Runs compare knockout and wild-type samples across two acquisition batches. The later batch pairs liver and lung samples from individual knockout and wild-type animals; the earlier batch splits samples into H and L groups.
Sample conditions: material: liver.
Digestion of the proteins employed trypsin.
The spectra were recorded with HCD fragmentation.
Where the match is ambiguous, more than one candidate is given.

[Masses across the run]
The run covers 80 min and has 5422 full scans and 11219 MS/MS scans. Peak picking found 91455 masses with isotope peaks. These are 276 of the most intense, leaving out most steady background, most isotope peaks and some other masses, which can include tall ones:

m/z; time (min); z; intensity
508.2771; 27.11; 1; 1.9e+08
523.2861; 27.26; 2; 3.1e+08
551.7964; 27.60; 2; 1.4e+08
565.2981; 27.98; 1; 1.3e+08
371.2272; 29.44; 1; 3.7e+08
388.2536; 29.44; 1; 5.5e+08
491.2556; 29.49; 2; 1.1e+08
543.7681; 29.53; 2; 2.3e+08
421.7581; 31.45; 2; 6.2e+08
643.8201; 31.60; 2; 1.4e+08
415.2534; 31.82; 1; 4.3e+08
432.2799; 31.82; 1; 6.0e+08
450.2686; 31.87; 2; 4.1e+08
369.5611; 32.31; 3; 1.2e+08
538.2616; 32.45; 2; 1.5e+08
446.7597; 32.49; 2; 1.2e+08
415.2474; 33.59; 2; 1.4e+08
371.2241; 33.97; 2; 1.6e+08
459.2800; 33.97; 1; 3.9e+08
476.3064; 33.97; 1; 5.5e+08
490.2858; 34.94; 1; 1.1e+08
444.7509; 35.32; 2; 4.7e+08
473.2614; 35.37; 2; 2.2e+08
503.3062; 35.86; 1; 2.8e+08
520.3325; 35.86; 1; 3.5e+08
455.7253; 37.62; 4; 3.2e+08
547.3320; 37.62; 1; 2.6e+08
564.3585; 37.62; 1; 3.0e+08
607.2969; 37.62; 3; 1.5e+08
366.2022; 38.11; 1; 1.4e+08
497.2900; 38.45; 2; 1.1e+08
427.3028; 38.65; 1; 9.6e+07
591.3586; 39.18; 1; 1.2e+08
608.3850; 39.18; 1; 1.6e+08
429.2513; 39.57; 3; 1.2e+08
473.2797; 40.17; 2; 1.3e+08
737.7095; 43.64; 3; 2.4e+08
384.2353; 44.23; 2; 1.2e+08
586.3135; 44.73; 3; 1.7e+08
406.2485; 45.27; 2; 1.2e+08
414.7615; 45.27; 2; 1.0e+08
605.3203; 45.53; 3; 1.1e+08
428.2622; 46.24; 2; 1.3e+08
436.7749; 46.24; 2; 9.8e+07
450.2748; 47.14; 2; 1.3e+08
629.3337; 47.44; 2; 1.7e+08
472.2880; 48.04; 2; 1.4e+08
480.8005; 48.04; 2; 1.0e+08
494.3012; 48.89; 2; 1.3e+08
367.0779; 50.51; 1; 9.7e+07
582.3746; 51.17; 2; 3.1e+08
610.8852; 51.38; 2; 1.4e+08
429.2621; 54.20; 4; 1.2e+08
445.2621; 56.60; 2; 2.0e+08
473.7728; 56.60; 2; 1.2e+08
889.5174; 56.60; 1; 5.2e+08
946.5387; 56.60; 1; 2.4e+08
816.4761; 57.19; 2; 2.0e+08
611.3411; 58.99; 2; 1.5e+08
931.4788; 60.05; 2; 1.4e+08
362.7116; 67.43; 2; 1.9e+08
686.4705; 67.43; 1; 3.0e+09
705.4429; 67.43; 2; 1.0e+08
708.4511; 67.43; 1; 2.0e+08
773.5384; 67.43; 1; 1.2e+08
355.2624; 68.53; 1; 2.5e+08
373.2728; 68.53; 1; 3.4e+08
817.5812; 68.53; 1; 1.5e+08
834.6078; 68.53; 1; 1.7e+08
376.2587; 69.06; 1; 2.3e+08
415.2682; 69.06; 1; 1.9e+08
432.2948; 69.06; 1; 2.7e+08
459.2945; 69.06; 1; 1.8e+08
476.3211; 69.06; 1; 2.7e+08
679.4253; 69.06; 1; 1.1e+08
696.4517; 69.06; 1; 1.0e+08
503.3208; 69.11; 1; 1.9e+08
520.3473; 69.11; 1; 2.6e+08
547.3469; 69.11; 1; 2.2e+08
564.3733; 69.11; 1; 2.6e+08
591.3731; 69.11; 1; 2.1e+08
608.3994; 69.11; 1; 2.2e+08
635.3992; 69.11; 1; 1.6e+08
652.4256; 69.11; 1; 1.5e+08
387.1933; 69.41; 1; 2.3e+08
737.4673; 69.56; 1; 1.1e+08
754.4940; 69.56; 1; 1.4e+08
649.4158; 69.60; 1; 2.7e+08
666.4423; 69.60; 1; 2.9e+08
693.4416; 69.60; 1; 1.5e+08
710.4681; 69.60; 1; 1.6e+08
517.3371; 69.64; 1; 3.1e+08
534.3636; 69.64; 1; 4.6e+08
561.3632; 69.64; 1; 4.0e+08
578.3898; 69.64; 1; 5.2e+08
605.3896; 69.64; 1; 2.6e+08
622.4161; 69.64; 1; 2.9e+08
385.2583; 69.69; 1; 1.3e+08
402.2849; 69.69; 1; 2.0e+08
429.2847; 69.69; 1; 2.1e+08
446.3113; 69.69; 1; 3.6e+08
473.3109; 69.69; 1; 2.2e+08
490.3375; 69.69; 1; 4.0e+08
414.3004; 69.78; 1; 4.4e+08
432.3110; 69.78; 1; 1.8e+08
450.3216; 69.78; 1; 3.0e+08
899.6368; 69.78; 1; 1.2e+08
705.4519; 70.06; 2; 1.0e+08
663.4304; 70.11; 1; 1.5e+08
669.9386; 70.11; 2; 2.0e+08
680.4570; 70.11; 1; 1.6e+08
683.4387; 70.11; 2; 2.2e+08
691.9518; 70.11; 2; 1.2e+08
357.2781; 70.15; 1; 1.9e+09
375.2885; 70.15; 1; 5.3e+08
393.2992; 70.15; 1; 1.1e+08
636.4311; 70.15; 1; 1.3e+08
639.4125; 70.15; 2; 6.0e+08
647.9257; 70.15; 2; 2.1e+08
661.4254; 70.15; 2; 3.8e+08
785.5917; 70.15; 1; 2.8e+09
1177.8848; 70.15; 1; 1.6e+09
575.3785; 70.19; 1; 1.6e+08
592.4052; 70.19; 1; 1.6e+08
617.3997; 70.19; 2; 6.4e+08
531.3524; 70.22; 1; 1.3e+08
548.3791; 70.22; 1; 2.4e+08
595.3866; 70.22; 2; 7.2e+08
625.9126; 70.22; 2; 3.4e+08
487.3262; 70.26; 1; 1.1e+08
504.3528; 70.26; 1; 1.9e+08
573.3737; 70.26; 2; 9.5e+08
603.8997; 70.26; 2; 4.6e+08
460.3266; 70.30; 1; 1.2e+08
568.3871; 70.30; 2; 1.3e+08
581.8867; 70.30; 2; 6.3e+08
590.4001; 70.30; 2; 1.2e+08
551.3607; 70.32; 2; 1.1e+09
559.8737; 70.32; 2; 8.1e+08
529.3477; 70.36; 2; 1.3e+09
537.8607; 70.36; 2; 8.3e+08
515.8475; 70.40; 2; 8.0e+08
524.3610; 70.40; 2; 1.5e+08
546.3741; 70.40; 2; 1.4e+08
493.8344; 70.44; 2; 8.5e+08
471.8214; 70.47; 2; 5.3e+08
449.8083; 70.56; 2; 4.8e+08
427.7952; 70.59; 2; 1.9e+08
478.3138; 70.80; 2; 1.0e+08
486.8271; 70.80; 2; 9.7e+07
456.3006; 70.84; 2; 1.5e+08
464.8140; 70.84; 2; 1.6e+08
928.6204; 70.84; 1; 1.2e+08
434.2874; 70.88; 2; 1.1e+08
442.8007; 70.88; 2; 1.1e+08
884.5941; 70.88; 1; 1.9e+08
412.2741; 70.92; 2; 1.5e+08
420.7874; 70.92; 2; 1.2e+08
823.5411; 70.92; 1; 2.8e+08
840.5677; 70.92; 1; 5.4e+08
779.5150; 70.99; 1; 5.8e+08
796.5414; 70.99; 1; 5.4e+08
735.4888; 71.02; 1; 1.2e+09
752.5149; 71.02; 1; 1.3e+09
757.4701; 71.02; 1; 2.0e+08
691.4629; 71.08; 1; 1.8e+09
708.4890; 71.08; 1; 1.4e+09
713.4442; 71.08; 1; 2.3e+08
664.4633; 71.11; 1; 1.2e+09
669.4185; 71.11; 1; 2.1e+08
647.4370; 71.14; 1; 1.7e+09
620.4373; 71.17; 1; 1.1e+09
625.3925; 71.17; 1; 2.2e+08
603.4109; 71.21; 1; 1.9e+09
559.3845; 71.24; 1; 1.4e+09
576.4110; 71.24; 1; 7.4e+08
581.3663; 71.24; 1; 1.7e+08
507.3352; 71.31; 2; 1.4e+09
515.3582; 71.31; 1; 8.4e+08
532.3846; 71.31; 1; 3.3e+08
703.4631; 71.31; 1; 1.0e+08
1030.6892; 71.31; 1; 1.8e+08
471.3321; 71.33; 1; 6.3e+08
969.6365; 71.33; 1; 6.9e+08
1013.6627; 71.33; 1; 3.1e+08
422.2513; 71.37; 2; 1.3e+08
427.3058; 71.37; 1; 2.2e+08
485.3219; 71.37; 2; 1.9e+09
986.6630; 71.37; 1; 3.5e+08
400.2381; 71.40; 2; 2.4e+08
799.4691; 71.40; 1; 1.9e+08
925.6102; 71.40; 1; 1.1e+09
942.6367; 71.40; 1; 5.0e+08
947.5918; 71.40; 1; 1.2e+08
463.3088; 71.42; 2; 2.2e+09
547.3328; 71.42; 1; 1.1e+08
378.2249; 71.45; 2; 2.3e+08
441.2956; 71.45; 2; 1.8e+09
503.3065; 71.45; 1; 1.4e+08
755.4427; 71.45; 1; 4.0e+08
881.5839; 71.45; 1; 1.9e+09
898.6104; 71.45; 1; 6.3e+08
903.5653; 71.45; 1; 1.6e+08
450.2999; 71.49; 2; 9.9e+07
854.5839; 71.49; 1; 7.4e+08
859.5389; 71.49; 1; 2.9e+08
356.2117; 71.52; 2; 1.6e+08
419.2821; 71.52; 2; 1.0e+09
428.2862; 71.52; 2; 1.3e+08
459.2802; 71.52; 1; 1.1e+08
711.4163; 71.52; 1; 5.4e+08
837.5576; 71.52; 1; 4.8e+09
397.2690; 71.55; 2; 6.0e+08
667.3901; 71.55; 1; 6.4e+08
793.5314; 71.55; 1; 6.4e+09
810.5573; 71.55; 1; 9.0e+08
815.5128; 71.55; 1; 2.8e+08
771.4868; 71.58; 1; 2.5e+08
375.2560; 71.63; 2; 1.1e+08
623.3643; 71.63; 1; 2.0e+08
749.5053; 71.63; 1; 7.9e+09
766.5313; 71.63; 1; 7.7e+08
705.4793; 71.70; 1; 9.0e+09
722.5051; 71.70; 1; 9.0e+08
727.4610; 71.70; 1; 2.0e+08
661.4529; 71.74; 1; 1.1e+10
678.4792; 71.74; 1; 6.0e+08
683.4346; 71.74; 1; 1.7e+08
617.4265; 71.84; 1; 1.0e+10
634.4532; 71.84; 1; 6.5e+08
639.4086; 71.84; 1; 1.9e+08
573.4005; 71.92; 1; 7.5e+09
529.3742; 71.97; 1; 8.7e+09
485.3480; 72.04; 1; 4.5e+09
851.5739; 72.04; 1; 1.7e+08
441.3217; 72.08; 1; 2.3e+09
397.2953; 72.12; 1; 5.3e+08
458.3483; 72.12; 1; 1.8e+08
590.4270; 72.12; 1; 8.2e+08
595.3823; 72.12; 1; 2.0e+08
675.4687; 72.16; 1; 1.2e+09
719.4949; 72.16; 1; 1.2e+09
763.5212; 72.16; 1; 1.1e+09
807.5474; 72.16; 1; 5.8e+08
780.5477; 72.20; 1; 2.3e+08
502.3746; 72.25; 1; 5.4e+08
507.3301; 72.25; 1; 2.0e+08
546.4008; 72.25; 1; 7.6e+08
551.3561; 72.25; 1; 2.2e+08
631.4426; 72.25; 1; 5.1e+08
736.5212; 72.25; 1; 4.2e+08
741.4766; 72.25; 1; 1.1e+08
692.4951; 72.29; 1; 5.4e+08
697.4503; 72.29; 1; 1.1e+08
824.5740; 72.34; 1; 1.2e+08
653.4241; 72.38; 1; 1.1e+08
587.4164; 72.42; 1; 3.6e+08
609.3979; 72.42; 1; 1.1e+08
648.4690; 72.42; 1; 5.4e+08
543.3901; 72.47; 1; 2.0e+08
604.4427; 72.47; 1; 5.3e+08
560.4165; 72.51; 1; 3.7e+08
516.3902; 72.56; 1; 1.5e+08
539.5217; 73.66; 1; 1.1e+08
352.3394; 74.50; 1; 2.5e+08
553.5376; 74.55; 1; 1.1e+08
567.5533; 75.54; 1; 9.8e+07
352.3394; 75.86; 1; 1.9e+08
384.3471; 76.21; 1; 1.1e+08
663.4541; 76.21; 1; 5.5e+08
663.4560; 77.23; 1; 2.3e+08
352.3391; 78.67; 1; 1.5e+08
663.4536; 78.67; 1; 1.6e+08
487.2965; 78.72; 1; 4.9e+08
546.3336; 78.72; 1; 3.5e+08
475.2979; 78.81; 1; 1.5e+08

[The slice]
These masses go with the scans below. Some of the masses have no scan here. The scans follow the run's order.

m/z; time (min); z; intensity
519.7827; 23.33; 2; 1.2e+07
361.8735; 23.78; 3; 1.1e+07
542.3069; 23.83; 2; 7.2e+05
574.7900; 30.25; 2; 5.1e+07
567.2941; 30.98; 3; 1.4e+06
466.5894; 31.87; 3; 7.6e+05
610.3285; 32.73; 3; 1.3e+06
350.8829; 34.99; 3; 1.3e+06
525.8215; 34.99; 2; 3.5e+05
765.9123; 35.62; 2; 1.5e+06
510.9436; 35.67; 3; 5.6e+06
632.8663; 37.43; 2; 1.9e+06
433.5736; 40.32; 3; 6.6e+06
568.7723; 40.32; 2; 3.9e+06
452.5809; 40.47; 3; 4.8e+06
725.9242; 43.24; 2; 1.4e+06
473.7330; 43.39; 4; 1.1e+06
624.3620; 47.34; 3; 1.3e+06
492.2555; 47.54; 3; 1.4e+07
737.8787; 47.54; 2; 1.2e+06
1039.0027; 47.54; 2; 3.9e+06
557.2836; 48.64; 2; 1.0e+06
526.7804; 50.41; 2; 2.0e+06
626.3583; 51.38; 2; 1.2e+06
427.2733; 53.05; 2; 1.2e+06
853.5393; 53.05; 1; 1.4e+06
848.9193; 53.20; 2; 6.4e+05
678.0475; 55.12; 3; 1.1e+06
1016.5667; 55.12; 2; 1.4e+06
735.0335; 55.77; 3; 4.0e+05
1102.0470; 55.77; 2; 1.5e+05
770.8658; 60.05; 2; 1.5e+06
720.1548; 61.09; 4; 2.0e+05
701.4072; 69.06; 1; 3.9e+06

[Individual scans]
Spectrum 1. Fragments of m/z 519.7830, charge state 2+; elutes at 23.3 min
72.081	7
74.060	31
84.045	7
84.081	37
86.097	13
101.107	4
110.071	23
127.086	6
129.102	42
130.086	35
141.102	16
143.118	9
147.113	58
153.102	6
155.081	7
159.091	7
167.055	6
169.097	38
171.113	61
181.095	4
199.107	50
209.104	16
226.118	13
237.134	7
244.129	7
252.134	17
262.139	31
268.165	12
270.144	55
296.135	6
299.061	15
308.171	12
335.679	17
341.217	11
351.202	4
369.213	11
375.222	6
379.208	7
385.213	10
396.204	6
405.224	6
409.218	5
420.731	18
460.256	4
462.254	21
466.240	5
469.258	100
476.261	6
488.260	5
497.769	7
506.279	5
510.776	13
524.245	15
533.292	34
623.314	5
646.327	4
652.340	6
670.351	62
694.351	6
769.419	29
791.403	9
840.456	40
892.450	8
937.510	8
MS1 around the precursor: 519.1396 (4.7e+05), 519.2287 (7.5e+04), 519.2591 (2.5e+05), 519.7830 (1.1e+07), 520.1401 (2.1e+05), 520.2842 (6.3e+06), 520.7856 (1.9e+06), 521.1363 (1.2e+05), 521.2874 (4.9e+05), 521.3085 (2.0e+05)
Identified fragments:
147.113	y1
262.139	y2
375.222	y3
462.254	y4
533.292	y5
670.351	y6
335.679	y6^2
769.419	y7
385.213	y7^2
840.456	y8
420.731	y8^2
937.510	y9
469.258	y9^2
199.107	b2
270.144	b3
369.213	b4
892.450	b9
129.102	y1-H2O
130.086	y1-NH3
244.129	y2-H2O
652.340	y6-H2O
460.256	y9-H2O^2
181.095	b2-H2O
252.134	b3-H2O
351.202	b4-H2O
488.260	b5-H2O
646.327	b7-H2O
74.060	a1
171.113	a2
341.217	a4
510.776	parent-H2O^2
141.102	int(PA-CO)
169.097	int(PA)
209.104	int(HA)
237.134	int(VH)
268.165	int(PAV)
296.135	int(HAS)
308.171	int(AVH)
379.208	int(AVHA)
405.224	int(PAVH)
409.218	int(HASL)
476.261	int(PAVHA)
72.081	V immonium
84.081	K-NH3 immonium
86.097	L/I immonium
101.107	K immonium
110.071	H immonium
Candidates, best first:
1. TPAVHASLDK (very strong, 99%)

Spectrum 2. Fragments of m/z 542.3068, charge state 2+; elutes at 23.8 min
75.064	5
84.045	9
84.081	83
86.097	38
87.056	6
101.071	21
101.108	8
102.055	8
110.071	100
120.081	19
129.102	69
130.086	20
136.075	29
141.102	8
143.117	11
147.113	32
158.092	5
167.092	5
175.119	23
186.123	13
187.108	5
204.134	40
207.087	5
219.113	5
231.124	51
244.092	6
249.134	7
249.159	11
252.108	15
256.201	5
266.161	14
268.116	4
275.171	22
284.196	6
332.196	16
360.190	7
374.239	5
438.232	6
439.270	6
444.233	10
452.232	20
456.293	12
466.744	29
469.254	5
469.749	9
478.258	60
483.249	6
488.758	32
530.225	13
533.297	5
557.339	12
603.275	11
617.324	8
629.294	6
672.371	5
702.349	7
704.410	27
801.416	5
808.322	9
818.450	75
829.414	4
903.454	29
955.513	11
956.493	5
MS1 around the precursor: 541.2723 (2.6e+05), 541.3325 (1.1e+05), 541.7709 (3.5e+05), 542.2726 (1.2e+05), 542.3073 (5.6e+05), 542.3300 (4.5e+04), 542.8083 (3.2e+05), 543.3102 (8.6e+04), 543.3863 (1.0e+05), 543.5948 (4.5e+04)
Identified fragments:
175.119	y1
456.293	y4
557.339	y5
704.410	y6
818.450	y7
955.513	y8
478.258	y8^2
266.161	b2
158.092	y1-NH3
439.270	y4-NH3
469.254	y8-H2O^2
469.749	y8-NH3^2
249.134	b2-NH3
101.108	a1
533.297	parent-H2O^2
84.081	K-NH3 immonium
86.097	L/I immonium
87.056	N immonium
110.071	H immonium
120.081	F immonium
Candidates, best first:
1. KHNFTPLAR (very strong, 99%)

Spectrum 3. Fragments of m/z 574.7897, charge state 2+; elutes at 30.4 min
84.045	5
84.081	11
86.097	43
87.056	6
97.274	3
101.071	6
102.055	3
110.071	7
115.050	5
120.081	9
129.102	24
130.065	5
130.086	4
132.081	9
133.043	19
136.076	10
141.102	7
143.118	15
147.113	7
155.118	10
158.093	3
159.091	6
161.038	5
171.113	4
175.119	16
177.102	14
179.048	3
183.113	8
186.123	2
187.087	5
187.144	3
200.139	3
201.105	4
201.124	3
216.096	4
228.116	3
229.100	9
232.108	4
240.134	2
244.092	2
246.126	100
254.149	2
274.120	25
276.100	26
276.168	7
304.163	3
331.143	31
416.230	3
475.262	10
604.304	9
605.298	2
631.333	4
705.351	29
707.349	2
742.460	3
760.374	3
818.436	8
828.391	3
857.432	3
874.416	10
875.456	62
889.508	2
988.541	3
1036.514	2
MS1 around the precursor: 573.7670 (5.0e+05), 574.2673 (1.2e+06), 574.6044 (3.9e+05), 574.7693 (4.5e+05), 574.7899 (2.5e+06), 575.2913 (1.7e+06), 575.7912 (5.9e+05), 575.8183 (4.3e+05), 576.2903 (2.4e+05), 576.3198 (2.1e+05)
Identified fragments:
175.119	y1
276.168	y2
475.262	y4
604.304	y5
705.351	y6
818.436	y7
875.456	y8
988.541	y9
274.120	b2
331.143	b3
158.093	y1-NH3
133.043	a1
246.126	a2
143.118	int(LG-CO)
171.113	int(LG)
84.045	E-H2O immonium
86.097	L/I immonium
101.071	Q immonium
102.055	E immonium
Candidates, best first:
1. C(+57.02)LGLTEAQTR (very strong, 99%)

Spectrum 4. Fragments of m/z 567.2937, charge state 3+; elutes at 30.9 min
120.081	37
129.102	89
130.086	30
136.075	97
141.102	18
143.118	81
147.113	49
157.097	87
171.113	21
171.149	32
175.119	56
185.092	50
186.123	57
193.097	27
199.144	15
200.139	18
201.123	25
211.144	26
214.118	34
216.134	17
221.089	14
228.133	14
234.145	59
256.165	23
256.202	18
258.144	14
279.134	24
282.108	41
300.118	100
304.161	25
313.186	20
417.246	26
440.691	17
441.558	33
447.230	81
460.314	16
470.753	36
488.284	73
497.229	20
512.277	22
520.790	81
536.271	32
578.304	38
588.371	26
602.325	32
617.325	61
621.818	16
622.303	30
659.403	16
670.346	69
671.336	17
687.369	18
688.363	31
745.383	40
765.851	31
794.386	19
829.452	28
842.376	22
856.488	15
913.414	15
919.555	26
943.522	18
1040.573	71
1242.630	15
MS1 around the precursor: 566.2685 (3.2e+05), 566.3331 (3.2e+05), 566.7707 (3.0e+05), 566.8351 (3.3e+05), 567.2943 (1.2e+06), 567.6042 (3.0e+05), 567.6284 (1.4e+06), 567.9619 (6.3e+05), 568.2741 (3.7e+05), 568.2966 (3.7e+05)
Identified fragments:
147.113	y1
234.145	y2
460.314	y4
588.371	y6
157.097	b1
214.118	b2
313.186	b3
130.086	y1-NH3
216.134	y2-H2O
129.102	a1
186.123	a2
282.108	int(PSD-H2O)
300.118	int(PSD)
Candidates, best first:
1. (+57.02)-VGVPSDPSANMGALISK (weak, 40%)

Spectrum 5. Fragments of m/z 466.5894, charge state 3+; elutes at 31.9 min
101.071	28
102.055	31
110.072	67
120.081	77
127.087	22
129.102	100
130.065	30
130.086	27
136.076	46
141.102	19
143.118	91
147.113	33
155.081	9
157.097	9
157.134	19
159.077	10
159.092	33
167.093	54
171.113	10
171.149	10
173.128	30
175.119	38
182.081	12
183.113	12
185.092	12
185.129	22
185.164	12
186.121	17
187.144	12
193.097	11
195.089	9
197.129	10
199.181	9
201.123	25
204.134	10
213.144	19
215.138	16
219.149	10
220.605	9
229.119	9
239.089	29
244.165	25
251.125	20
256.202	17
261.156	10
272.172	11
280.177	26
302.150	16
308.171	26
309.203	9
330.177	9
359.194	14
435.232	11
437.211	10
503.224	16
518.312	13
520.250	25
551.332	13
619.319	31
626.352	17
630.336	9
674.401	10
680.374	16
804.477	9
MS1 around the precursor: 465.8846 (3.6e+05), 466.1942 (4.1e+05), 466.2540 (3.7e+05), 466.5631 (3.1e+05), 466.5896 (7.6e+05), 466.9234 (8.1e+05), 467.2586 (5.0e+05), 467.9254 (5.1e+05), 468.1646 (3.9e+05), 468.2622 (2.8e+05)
Identified fragments:
147.113	y1
244.165	y2
551.332	y5
680.374	y6
195.089	b1
520.250	b4
619.319	b5
129.102	y1-H2O
130.086	y1-NH3
435.232	y4-NH3
167.093	a1
308.171	int(VAH)
437.211	int(EVAH)
102.055	E immonium
110.072	H immonium
Candidates, best first:
1. (+57.02)-HPDLVVEVAHPK (moderate, 80%)
2. H(+57.02)PDLVVEVAHPK (very weak, 10%)

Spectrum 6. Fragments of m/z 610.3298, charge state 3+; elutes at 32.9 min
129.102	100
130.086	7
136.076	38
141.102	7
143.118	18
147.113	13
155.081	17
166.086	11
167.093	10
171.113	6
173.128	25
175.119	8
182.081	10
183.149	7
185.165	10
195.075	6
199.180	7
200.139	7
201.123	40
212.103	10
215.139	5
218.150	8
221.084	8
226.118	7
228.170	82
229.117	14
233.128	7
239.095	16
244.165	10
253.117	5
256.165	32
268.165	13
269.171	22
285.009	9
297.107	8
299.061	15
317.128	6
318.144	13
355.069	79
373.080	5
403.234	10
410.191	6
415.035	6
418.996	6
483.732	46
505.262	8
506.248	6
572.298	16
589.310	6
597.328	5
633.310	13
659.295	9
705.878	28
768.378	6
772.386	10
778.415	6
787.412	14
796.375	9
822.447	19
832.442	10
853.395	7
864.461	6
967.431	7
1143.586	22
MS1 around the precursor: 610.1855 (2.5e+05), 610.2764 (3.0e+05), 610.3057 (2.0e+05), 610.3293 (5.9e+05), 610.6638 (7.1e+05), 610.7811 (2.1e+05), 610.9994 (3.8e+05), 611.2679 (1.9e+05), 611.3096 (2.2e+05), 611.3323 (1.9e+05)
Identified fragments:
147.113	y1
218.150	y2
597.328	y5
822.447	y7
1143.586	y10
572.298	y10^2
705.878	y13^2
787.412	y14^2
256.165	b2
130.086	y1-NH3
200.139	y2-H2O
201.123	y2-NH3
129.102	a1
228.170	a2
143.118	int(GL-CO)
155.081	int(PG)
171.113	int(GL)
226.118	int(PQ)
268.165	int(PGL)
318.144	int(YPG)
589.310	int(PGLPSH)
136.076	Y immonium
Candidates, best first:
1. (+57.02)-VVYPGLPSHPQHELAK (very weak, 35%)

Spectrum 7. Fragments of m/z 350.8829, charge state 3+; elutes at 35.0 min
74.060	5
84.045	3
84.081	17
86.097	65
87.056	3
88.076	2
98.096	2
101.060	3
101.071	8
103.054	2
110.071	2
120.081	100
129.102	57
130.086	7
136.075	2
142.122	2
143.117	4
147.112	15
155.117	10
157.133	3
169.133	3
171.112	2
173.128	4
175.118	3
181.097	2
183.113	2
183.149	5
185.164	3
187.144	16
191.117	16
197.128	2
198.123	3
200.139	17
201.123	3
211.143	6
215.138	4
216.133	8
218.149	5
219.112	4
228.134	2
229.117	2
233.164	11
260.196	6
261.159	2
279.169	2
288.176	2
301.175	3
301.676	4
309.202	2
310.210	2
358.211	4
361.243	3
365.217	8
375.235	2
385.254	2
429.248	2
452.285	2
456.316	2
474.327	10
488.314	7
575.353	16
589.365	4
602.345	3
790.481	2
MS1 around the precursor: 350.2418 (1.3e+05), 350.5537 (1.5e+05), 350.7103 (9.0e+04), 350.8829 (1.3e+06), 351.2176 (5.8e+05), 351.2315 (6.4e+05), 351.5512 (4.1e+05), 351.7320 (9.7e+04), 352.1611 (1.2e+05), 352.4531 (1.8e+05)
Identified fragments:
147.112	y1
74.060	y1^2
218.149	y2
365.217	y3
183.113	y3^2
575.353	y5
790.481	y7
452.285	y8^2
261.159	b2
129.102	y1-H2O
130.086	y1-NH3
200.139	y2-H2O
201.123	y2-NH3
233.164	a2
183.149	int(PI-CO)
191.117	int(FA-CO)
198.123	int(SK-H2O)
211.143	int(PI)
216.133	int(SK)
219.112	int(FA)
358.211	int(PIF)
429.248	int(PIFA)
84.081	K-NH3 immonium
86.097	L/I immonium
120.081	F immonium
Candidates, best first:
1. FLSKPIFAK (very strong, 99%)

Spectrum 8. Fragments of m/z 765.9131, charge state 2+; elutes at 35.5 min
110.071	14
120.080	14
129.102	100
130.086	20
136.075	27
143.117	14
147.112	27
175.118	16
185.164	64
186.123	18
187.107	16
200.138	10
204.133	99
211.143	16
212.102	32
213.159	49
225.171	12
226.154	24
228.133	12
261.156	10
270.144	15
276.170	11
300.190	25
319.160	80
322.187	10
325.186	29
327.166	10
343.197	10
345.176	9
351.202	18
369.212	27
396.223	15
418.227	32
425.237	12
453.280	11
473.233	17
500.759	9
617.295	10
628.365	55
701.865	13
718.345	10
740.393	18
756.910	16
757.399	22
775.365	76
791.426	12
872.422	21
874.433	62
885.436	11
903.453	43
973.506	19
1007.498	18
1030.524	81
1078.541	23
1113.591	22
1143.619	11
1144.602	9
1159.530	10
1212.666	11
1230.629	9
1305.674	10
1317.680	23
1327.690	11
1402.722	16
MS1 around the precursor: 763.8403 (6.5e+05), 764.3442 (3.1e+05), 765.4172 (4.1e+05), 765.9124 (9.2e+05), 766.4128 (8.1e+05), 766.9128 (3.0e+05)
Identified fragments:
147.112	y1
204.133	y2
319.160	y3
418.227	y4
628.365	y6
791.426	y7
396.223	y7^2
1007.498	y9
1078.541	y10
1305.674	y12
1402.722	y13
701.865	y13^2
226.154	b2
453.280	b4
740.393	b7
903.453	b8
500.759	b9^2
1113.591	b10
1212.666	b11
1327.690	b12
129.102	y1-H2O
130.086	y1-NH3
186.123	y2-H2O
187.107	y2-NH3
322.187	b3-H2O
885.436	b8-H2O
756.910	parent-H2O^2
757.399	parent-NH3^2
185.164	int(LV-CO)
200.138	int(NL-CO)
211.143	int(PL)
212.102	int(PN)
213.159	int(LV)
228.133	int(NL)
325.186	int(PNL)
425.237	int(PLVD)
136.075	Y immonium
Candidates, best first:
1. KPNLASEYPLVDGK (very strong, 99%)

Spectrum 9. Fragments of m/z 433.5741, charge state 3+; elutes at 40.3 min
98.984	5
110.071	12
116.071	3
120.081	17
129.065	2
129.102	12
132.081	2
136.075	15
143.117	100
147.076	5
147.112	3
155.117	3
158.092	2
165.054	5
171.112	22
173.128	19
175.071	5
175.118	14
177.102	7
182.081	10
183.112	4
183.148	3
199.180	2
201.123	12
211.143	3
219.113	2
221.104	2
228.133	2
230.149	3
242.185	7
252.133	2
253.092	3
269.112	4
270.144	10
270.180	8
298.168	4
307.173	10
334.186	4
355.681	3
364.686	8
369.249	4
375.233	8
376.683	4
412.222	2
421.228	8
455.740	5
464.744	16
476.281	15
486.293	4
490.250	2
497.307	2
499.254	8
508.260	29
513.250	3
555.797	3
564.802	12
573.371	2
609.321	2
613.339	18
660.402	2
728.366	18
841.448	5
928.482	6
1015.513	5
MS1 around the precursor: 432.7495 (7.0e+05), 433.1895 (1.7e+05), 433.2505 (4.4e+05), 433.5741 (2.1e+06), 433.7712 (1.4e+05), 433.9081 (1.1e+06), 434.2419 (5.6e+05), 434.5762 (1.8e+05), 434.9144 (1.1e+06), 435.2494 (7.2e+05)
Identified fragments:
175.118	y1
375.233	y3
476.281	y4
613.339	y5
307.173	y5^2
728.366	y6
364.686	y6^2
841.448	y7
421.228	y7^2
928.482	y8
464.744	y8^2
1015.513	y9
508.260	y9^2
564.802	y10^2
171.112	b2
158.092	y1-NH3
298.168	y5-H2O^2
355.681	y6-H2O^2
455.740	y8-H2O^2
499.254	y9-H2O^2
555.797	y10-H2O^2
143.117	a2
147.076	int(SS-CO)
173.128	int(LS-CO)
175.071	int(SS)
183.112	int(LS-H2O)
201.123	int(LS)
253.092	int(DH)
110.071	H immonium
Candidates, best first:
1. GLLSSLDHTSIR (very strong, 99%)

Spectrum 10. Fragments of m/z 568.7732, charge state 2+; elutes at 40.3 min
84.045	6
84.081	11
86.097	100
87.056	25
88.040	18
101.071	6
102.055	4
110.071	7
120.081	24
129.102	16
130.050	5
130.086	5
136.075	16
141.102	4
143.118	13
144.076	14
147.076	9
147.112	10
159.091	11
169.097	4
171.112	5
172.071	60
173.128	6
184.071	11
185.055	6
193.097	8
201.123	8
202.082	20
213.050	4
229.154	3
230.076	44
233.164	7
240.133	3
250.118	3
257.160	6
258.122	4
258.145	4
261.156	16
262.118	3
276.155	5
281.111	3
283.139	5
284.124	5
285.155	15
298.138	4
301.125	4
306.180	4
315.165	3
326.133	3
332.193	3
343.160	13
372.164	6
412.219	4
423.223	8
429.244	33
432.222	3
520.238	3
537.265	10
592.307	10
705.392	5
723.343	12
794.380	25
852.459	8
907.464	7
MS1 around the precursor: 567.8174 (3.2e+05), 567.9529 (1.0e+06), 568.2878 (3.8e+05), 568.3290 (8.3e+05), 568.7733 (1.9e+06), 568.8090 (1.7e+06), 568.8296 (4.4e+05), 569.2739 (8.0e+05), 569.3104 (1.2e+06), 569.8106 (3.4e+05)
Identified fragments:
147.112	y1
276.155	y2
423.223	y3
537.265	y4
723.343	y5
794.380	y6
907.464	y7
230.076	b2
343.160	b3
129.102	y1-H2O
130.086	y1-NH3
258.145	y2-H2O
520.238	y4-NH3
213.050	b2-NH3
326.133	b3-NH3
87.056	a1
202.082	a2
315.165	a3
258.122	int(AW)
262.118	int(NF)
372.164	int(AWN)
84.045	E-H2O immonium
84.081	K-NH3 immonium
86.097	L/I immonium
88.040	D immonium
102.055	E immonium
120.081	F immonium
159.091	W immonium
Candidates, best first:
1. NDIAWNFEK (very strong, 99%)

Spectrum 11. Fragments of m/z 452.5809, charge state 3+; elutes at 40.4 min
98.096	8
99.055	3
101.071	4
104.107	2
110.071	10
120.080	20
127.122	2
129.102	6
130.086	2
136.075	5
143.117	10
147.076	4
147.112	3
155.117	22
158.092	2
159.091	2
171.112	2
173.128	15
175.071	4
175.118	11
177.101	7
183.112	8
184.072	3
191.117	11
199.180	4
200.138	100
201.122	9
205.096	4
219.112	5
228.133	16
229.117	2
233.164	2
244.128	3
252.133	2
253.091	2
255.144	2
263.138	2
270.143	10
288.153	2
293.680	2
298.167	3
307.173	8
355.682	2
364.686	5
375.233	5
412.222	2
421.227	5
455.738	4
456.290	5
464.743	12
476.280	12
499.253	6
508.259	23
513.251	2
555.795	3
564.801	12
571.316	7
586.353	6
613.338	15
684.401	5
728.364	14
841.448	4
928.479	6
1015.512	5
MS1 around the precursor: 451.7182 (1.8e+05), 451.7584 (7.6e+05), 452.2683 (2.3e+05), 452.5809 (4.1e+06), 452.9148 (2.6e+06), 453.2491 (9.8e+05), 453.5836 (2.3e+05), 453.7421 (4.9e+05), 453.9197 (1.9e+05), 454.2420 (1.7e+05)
Identified fragments: nothing assigned
Candidates, best first: none found

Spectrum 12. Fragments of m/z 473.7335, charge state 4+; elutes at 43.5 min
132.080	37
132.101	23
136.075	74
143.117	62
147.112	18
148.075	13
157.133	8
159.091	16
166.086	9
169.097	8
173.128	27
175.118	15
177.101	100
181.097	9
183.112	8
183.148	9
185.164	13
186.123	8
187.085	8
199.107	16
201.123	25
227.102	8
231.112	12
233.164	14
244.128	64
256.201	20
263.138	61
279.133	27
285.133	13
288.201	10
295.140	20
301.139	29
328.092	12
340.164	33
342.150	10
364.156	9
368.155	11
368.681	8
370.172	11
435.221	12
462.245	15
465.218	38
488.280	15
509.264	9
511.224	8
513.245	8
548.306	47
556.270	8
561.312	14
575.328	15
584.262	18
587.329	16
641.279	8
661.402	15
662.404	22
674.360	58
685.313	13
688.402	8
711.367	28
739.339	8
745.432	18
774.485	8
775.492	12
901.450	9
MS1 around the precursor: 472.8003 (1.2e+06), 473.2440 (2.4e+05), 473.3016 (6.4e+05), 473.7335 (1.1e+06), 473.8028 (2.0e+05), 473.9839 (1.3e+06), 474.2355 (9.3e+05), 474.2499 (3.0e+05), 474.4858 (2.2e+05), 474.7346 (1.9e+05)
Identified fragments:
147.112	y1
587.329	y5
901.450	y8
368.155	b2
177.101	a1
340.164	a2
513.245	int(HFLD)
739.339	int(PEHFLD)
136.075	Y immonium
Candidates, best first:
1. (+57.02)-FYPEHFLDAQGHFVK (very weak, 30%)

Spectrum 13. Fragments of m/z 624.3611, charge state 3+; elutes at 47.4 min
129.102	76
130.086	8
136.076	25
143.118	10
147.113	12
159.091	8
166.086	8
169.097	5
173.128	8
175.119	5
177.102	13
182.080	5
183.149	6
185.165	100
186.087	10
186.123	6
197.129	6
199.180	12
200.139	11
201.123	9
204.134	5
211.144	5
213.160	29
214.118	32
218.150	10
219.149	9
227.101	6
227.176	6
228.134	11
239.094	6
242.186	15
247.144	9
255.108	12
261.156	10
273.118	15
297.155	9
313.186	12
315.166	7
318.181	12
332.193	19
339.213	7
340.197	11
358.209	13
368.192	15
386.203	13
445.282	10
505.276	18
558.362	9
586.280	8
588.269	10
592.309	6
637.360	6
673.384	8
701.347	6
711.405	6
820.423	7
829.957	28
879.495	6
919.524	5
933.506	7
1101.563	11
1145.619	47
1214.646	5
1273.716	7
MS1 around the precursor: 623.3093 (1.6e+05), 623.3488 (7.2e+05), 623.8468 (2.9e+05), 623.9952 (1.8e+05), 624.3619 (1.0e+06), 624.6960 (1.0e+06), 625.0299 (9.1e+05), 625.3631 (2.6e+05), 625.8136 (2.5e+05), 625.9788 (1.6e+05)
Identified fragments:
147.113	y1
218.150	y2
332.193	y3
445.282	y4
558.362	y5
673.384	y6
919.524	y8
1145.619	y10
1273.716	y11
637.360	y11^2
829.957	y16^2
879.495	y17^2
213.160	b2
129.102	y1-H2O
130.086	y1-NH3
200.139	y2-H2O
201.123	y2-NH3
315.166	y3-NH3
185.165	a2
242.186	a3
186.087	int(GGA)
214.118	int(VGG)
273.118	int(GGAS)
588.269	int(PEFVD)
701.347	int(PEFVDI)
Candidates, best first:
1. LVGGASLKPEFVDIINAK (very strong, 99%)

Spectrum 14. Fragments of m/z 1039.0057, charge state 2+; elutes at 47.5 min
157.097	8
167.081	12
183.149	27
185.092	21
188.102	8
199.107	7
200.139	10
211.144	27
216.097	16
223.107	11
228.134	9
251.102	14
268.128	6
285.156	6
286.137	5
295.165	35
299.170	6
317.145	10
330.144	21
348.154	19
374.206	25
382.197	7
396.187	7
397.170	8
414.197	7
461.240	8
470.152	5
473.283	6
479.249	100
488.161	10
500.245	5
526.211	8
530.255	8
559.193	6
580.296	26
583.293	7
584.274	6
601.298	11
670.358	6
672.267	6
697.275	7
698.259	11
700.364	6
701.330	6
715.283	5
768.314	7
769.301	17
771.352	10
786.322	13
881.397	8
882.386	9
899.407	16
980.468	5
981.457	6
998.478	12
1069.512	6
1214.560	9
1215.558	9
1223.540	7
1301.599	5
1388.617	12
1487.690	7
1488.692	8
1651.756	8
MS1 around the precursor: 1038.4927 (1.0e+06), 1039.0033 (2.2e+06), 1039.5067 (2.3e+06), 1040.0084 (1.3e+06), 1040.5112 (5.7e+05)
Identified fragments:
295.165	y2
382.197	y3
479.249	y4
580.296	y5
228.134	b2
299.170	b3
414.197	b4
715.283	b7
786.322	b8
899.407	b9
998.478	b10
1069.512	b11
461.240	y4-H2O
396.187	b4-H2O
397.170	b4-NH3
526.211	b5-NH3
697.275	b7-H2O
698.259	b7-NH3
768.314	b8-H2O
769.301	b8-NH3
881.397	b9-H2O
882.386	b9-NH3
980.468	b10-H2O
981.457	b10-NH3
200.139	a2
157.097	int(GV)
167.081	int(PS-H2O)
185.092	int(PS)
188.102	int(SQ-CO)
199.107	int(TP)
216.097	int(SQ)
223.107	int(SY-CO)
251.102	int(SY)
285.156	int(VAGG)
286.137	int(VAD)
317.145	int(SQT)
330.144	int(PSY-H2O)
348.154	int(PSY)
Candidates, best first:
1. QVADEGDALVAGGVSQTPSYL (very strong, 99%)

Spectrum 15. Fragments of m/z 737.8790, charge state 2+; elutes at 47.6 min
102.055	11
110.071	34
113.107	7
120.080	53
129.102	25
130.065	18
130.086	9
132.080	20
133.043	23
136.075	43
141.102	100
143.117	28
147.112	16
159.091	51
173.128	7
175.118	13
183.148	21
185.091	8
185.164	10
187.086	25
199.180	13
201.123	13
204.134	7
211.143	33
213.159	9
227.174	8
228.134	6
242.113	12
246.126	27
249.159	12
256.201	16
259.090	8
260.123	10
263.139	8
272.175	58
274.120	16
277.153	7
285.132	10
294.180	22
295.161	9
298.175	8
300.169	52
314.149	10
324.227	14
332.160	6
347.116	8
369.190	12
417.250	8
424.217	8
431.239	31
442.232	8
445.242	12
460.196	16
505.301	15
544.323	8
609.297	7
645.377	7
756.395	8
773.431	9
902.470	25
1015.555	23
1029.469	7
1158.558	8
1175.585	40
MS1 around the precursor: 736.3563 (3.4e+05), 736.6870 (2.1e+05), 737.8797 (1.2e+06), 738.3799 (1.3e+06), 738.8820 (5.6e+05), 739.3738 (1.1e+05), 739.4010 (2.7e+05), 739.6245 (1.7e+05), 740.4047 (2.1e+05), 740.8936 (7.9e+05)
Identified fragments:
147.112	y1
294.180	y2
431.239	y3
544.323	y4
773.431	y6
902.470	y7
1015.555	y8
1175.585	y9
300.169	b2
460.196	b3
129.102	y1-H2O
130.086	y1-NH3
277.153	y2-NH3
756.395	y6-NH3
1158.558	y9-NH3
272.175	a2
246.126	int(C(+57.02)I-CO)
274.120	int(C(+57.02)I)
285.132	int(HF)
347.116	int(WC(+57.02))
102.055	E immonium
110.071	H immonium
120.080	F immonium
133.043	C(cam) immonium
159.091	W immonium
Candidates, best first:
1. LWC(+57.02)IEQTLHFK (very strong, 99%)

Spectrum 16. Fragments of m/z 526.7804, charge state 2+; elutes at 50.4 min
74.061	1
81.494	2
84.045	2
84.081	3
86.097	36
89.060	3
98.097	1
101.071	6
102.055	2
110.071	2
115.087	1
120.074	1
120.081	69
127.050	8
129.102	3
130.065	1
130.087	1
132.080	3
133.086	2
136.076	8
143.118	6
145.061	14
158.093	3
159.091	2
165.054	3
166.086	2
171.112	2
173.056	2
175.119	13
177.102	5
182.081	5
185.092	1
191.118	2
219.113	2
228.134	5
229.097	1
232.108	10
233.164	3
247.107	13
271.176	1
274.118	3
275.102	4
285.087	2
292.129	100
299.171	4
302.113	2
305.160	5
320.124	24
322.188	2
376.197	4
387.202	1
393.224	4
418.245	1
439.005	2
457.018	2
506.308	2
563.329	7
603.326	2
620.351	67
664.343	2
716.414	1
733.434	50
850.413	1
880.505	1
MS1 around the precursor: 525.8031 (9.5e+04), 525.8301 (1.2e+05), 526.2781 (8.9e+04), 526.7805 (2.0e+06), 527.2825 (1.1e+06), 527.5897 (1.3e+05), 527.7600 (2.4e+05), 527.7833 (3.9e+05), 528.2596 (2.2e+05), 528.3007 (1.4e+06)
Identified fragments:
175.119	y1
322.188	y2
393.224	y3
506.308	y4
563.329	y5
620.351	y6
733.434	y7
880.505	y8
173.056	b1
320.124	b2
158.093	y1-NH3
305.160	y2-NH3
376.197	y3-NH3
603.326	y6-NH3
716.414	y7-NH3
302.113	b2-H2O
145.061	a1
292.129	a2
143.118	int(LG-CO)
171.112	int(LG)
191.118	int(AF-CO)
219.113	int(AF)
228.134	int(LGG)
299.171	int(GGLA)
86.097	L/I immonium
120.081	F immonium
Candidates, best first:
1. (+57.02)-DFLGGLAFR (strong, 85%)

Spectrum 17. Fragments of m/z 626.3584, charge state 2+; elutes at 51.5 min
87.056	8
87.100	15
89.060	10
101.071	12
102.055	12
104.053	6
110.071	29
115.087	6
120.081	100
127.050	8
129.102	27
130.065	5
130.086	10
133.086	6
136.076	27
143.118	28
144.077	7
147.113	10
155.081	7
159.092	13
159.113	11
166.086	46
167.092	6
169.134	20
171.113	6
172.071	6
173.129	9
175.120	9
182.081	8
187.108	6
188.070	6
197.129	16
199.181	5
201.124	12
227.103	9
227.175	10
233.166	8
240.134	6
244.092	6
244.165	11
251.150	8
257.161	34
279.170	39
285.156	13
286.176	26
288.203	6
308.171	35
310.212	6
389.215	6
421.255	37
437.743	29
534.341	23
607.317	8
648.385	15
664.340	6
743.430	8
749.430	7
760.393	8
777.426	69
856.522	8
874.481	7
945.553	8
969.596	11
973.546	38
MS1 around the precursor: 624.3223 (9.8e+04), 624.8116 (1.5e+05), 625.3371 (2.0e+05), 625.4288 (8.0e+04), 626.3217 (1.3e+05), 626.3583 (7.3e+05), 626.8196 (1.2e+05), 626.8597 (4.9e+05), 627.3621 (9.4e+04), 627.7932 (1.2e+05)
Identified fragments:
166.086	y1
279.170	y2
171.113	b2
308.171	b3
421.255	b4
534.341	b5
648.385	b6
777.426	b7
389.215	b7^2
874.481	b8
437.743	b8^2
973.546	b9
760.393	b7-NH3
143.118	a2
749.430	a7
945.553	a9
169.134	int(PV-CO)
197.129	int(PV)
199.181	int(LI-CO)
227.103	int(EP)
227.175	int(LI)
244.092	int(NE)
251.150	int(IH)
310.212	int(PVI)
87.056	N immonium
102.055	E immonium
110.071	H immonium
120.081	F immonium
Candidates, best first:
1. GIHLINEPVIF (very strong, 99%)

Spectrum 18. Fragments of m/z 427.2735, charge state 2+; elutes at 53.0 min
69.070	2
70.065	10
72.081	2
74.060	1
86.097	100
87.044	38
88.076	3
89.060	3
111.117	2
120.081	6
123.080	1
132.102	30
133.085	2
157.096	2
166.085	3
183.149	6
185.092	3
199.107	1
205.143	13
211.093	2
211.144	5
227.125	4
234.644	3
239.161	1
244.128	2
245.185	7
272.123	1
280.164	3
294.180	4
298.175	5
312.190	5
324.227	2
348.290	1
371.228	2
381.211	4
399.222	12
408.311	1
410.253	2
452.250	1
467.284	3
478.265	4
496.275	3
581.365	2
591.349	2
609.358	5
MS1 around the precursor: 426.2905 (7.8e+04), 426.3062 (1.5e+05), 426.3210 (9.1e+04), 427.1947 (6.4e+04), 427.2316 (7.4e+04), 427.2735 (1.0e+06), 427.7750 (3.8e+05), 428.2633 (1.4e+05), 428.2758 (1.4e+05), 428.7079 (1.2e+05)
Identified fragments:
132.102	y1
245.185	y2
185.092	b2
298.175	b3
399.222	b4
496.275	b5
609.358	b6
280.164	b3-H2O
381.211	b4-H2O
478.265	b5-H2O
591.349	b6-H2O
157.096	a2
371.228	a4
581.365	a6
183.149	int(PL-CO)
199.107	int(TP)
211.144	int(PL)
294.180	int(PLT-H2O)
312.190	int(PLT)
324.227	int(PIL)
70.065	P immonium
74.060	T immonium
86.097	L/I immonium
Candidates, best first:
1. SPLTPILL (very strong, 99%)

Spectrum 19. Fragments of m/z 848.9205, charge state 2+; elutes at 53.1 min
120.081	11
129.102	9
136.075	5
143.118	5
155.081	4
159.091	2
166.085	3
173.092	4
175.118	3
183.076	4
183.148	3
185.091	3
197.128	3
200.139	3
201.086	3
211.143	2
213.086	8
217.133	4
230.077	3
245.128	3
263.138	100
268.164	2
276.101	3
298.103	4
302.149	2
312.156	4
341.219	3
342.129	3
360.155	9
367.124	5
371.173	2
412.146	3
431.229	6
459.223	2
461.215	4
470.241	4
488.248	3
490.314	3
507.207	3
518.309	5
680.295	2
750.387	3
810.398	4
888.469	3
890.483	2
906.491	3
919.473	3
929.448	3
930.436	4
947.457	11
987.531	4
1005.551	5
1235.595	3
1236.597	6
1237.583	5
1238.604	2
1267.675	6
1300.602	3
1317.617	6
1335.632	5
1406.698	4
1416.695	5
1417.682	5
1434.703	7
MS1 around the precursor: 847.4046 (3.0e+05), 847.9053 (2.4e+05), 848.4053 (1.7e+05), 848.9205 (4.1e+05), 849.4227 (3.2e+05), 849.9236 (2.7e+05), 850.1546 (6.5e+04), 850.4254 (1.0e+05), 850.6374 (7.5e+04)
Identified fragments:
166.085	y1
263.138	y2
750.387	y7
1267.675	y12
201.086	b2
810.398	b8
947.457	b9
1335.632	b13
1434.703	b14
245.128	y2-H2O
431.229	y4-H2O
488.248	y5-H2O
183.076	b2-H2O
298.103	b3-H2O
412.146	b4-H2O
929.448	b9-H2O
930.436	b9-NH3
1317.617	b13-H2O
1416.695	b14-H2O
1417.682	b14-NH3
173.092	a2
1406.698	a14
155.081	int(PG)
197.128	int(VP)
230.077	int(DN)
268.164	int(PGI)
302.149	int(PFG)
518.309	int(PGILH)
120.081	F immonium
Candidates, best first:
1. EADNPGILHPFGSVPF (strong, 90%)

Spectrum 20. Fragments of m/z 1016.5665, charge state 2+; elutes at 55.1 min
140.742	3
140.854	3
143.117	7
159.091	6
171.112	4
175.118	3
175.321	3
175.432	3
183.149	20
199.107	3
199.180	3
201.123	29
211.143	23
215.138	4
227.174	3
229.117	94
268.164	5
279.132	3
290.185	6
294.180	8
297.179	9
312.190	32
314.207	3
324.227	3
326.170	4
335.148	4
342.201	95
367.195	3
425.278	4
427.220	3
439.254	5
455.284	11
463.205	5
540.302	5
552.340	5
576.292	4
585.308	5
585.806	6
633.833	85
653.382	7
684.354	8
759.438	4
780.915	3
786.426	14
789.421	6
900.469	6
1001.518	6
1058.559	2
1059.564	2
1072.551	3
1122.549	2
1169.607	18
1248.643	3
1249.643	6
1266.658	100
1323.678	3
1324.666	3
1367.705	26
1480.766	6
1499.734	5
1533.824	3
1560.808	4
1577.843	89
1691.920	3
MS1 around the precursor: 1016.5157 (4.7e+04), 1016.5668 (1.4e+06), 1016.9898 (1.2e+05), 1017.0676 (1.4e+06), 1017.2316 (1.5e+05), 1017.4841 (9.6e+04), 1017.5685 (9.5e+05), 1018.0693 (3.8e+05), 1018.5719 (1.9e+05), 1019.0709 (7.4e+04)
Identified fragments:
175.118	y1
335.148	y2
463.205	y3
576.292	y4
786.426	y6
900.469	y7
1001.518	y8
1072.551	y9
1169.607	y10
585.308	y10^2
1266.658	y11
633.833	y11^2
1367.705	y12
684.354	y12^2
1577.843	y14
789.421	y14^2
229.117	b2
342.201	b3
455.284	b4
552.340	b5
1248.643	y11-H2O
1249.643	y11-NH3
1560.808	y14-NH3
780.915	y14-NH3^2
201.123	a2
314.207	a3
171.112	int(TP-CO)
183.149	int(LP-CO)
199.107	int(TP)
199.180	int(LL-CO)
211.143	int(LP)
215.138	int(IT)
227.174	int(LL)
294.180	int(PIT-H2O)
312.190	int(PIT)
324.227	int(LLP)
367.195	int(TPPA)
585.806	y10^2+i
Candidates, best first:
1. DLLLPITPPATNPLLQC(+57.02)R (very strong, 99%)

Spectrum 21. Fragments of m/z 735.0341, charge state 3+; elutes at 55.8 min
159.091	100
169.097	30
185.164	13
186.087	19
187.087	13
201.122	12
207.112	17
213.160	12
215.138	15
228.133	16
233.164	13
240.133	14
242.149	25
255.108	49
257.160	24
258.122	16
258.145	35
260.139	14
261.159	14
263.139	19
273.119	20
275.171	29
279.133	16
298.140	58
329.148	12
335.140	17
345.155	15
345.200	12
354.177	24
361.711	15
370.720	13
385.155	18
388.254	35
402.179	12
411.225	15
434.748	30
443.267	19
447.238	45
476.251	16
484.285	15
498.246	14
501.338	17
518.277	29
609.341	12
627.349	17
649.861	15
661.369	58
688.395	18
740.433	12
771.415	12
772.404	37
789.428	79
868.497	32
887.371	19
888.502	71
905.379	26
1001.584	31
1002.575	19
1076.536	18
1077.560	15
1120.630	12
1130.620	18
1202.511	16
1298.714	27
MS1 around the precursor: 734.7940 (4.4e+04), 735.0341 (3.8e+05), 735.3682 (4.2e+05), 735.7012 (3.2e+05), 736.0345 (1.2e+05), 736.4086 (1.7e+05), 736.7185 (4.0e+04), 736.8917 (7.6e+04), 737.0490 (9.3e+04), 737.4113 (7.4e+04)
Identified fragments:
275.171	y2
388.254	y3
501.338	y4
661.369	y5
789.428	y6
888.502	y7
1001.584	y8
1130.620	y9
1298.714	y11
649.861	y11^2
772.404	y14^2
186.087	b2
273.119	b3
905.379	b10
1202.511	b13
257.160	y2-H2O
258.145	y2-NH3
255.108	b3-H2O
354.177	b4-H2O
887.371	b10-H2O
169.097	int(PA)
185.164	int(LV-CO)
213.160	int(LV)
228.133	int(VQ)
242.149	int(LQ)
298.140	int(PAE)
402.179	int(QC(+57.02)L)
411.225	int(PAEL)
Candidates, best first:
1. ANSVAC(+57.02)GSASPAELVQC(+57.02)LLQK (very strong, 99%)

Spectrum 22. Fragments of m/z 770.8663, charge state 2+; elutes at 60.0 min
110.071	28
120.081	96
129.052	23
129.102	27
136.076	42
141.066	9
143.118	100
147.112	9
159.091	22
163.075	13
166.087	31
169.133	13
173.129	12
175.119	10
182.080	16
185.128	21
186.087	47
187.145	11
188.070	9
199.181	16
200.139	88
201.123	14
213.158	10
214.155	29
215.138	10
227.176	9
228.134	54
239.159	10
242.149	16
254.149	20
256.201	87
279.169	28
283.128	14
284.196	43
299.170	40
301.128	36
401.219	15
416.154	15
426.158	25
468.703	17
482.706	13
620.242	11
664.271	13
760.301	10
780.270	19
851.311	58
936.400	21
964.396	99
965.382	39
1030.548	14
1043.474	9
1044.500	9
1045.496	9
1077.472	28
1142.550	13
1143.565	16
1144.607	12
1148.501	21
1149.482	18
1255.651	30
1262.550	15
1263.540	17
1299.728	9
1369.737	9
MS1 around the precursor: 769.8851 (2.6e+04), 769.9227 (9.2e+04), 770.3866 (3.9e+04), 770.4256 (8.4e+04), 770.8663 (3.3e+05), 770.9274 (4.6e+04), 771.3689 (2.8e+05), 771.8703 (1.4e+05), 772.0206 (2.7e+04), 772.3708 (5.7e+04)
Identified fragments:
166.087	y1
279.169	y2
301.128	b2
416.154	b3
620.242	b5
780.270	b6
851.311	b7
426.158	b7^2
964.396	b8
482.706	b8^2
1077.472	b9
1148.501	b10
1262.550	b11
936.400	a8
299.170	int(LAN)
110.071	H immonium
120.081	F immonium
136.076	Y immonium
Candidates, best first:
1. YHDFGC(+57.02)ALLANLF (very strong, 99%)

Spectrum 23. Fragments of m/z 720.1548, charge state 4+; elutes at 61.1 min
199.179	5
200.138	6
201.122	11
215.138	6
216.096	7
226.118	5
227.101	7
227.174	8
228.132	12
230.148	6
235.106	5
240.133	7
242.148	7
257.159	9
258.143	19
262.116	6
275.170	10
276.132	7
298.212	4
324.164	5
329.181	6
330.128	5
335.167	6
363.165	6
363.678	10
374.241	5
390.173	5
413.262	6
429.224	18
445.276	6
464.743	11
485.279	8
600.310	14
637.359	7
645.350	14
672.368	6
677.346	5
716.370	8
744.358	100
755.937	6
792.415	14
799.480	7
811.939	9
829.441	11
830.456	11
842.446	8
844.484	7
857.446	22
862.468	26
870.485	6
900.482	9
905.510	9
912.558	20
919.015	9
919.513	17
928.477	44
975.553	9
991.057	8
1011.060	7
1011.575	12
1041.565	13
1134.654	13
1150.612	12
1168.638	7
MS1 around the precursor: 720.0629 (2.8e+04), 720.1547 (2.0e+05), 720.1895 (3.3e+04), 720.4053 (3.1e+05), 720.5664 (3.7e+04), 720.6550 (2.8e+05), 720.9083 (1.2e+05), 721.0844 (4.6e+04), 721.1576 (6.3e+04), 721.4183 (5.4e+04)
Identified fragments:
275.170	y2
374.241	y3
445.276	y4
645.350	y6
792.415	y7
905.510	y8
1134.654	y10
811.939	y14^2
862.468	y15^2
919.015	y16^2
975.553	y17^2
1011.060	y18^2
485.279	b4
600.310	b5
744.358	b7
857.446	b8
429.224	b8^2
928.477	b9
464.743	b9^2
1041.565	b10
257.159	y2-H2O
258.143	y2-NH3
335.167	b6-H2O^2
363.678	b7-H2O^2
716.370	a7
900.482	a9
199.179	int(LL-CO)
200.138	int(QV-CO)
201.122	int(VT)
215.138	int(LT)
216.096	int(TN)
227.174	int(LL)
228.132	int(QV)
230.148	int(TK)
242.148	int(GIA)
262.116	int(NF)
276.132	int(FQ)
298.212	int(IAL)
329.181	int(LTN)
363.165	int(TNF)
390.173	int(NFQ)
919.513	y16^2+i
Candidates, best first:
1. (+57.02)-RTAVDSGIALLTNFQVTKLFAEAVQK (moderate, 65%)

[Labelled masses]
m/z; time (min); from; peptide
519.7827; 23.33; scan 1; TPAVHASLDK
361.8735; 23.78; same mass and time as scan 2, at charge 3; KHNFTPLAR
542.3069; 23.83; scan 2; KHNFTPLAR
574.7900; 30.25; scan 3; C(+57.02)LGLTEAQTR
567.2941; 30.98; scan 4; (+57.02)-VGVPSDPSANMGALISK (only a guess)
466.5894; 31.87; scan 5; (+57.02)-HPDLVVEVAHPK (site uncertain)
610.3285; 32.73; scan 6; (+57.02)-VVYPGLPSHPQHELAK (only a guess)
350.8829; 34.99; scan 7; FLSKPIFAK
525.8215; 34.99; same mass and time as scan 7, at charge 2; FLSKPIFAK
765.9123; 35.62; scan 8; KPNLASEYPLVDGK
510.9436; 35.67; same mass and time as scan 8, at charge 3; KPNLASEYPLVDGK
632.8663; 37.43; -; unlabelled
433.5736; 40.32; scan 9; GLLSSLDHTSIR
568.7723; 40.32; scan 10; NDIAWNFEK
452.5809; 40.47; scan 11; unlabelled
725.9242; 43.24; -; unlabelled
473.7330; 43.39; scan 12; (+57.02)-FYPEHFLDAQGHFVK (only a guess)
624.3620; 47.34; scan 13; LVGGASLKPEFVDIINAK
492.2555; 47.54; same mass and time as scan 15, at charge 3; LWC(+57.02)IEQTLHFK
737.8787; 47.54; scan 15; LWC(+57.02)IEQTLHFK
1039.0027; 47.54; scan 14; QVADEGDALVAGGVSQTPSYL
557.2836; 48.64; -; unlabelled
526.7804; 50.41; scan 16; (+57.02)-DFLGGLAFR
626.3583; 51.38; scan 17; GIHLINEPVIF
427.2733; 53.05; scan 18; SPLTPILL
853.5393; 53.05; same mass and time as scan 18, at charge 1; SPLTPILL
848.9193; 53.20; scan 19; EADNPGILHPFGSVPF
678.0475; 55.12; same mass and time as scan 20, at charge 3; DLLLPITPPATNPLLQC(+57.02)R
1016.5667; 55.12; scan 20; DLLLPITPPATNPLLQC(+57.02)R
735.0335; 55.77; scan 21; ANSVAC(+57.02)GSASPAELVQC(+57.02)LLQK
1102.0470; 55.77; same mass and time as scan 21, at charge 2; ANSVAC(+57.02)GSASPAELVQC(+57.02)LLQK
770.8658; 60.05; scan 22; YHDFGC(+57.02)ALLANLF
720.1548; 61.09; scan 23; (+57.02)-RTAVDSGIALLTNFQVTKLFAEAVQK (uncertain)
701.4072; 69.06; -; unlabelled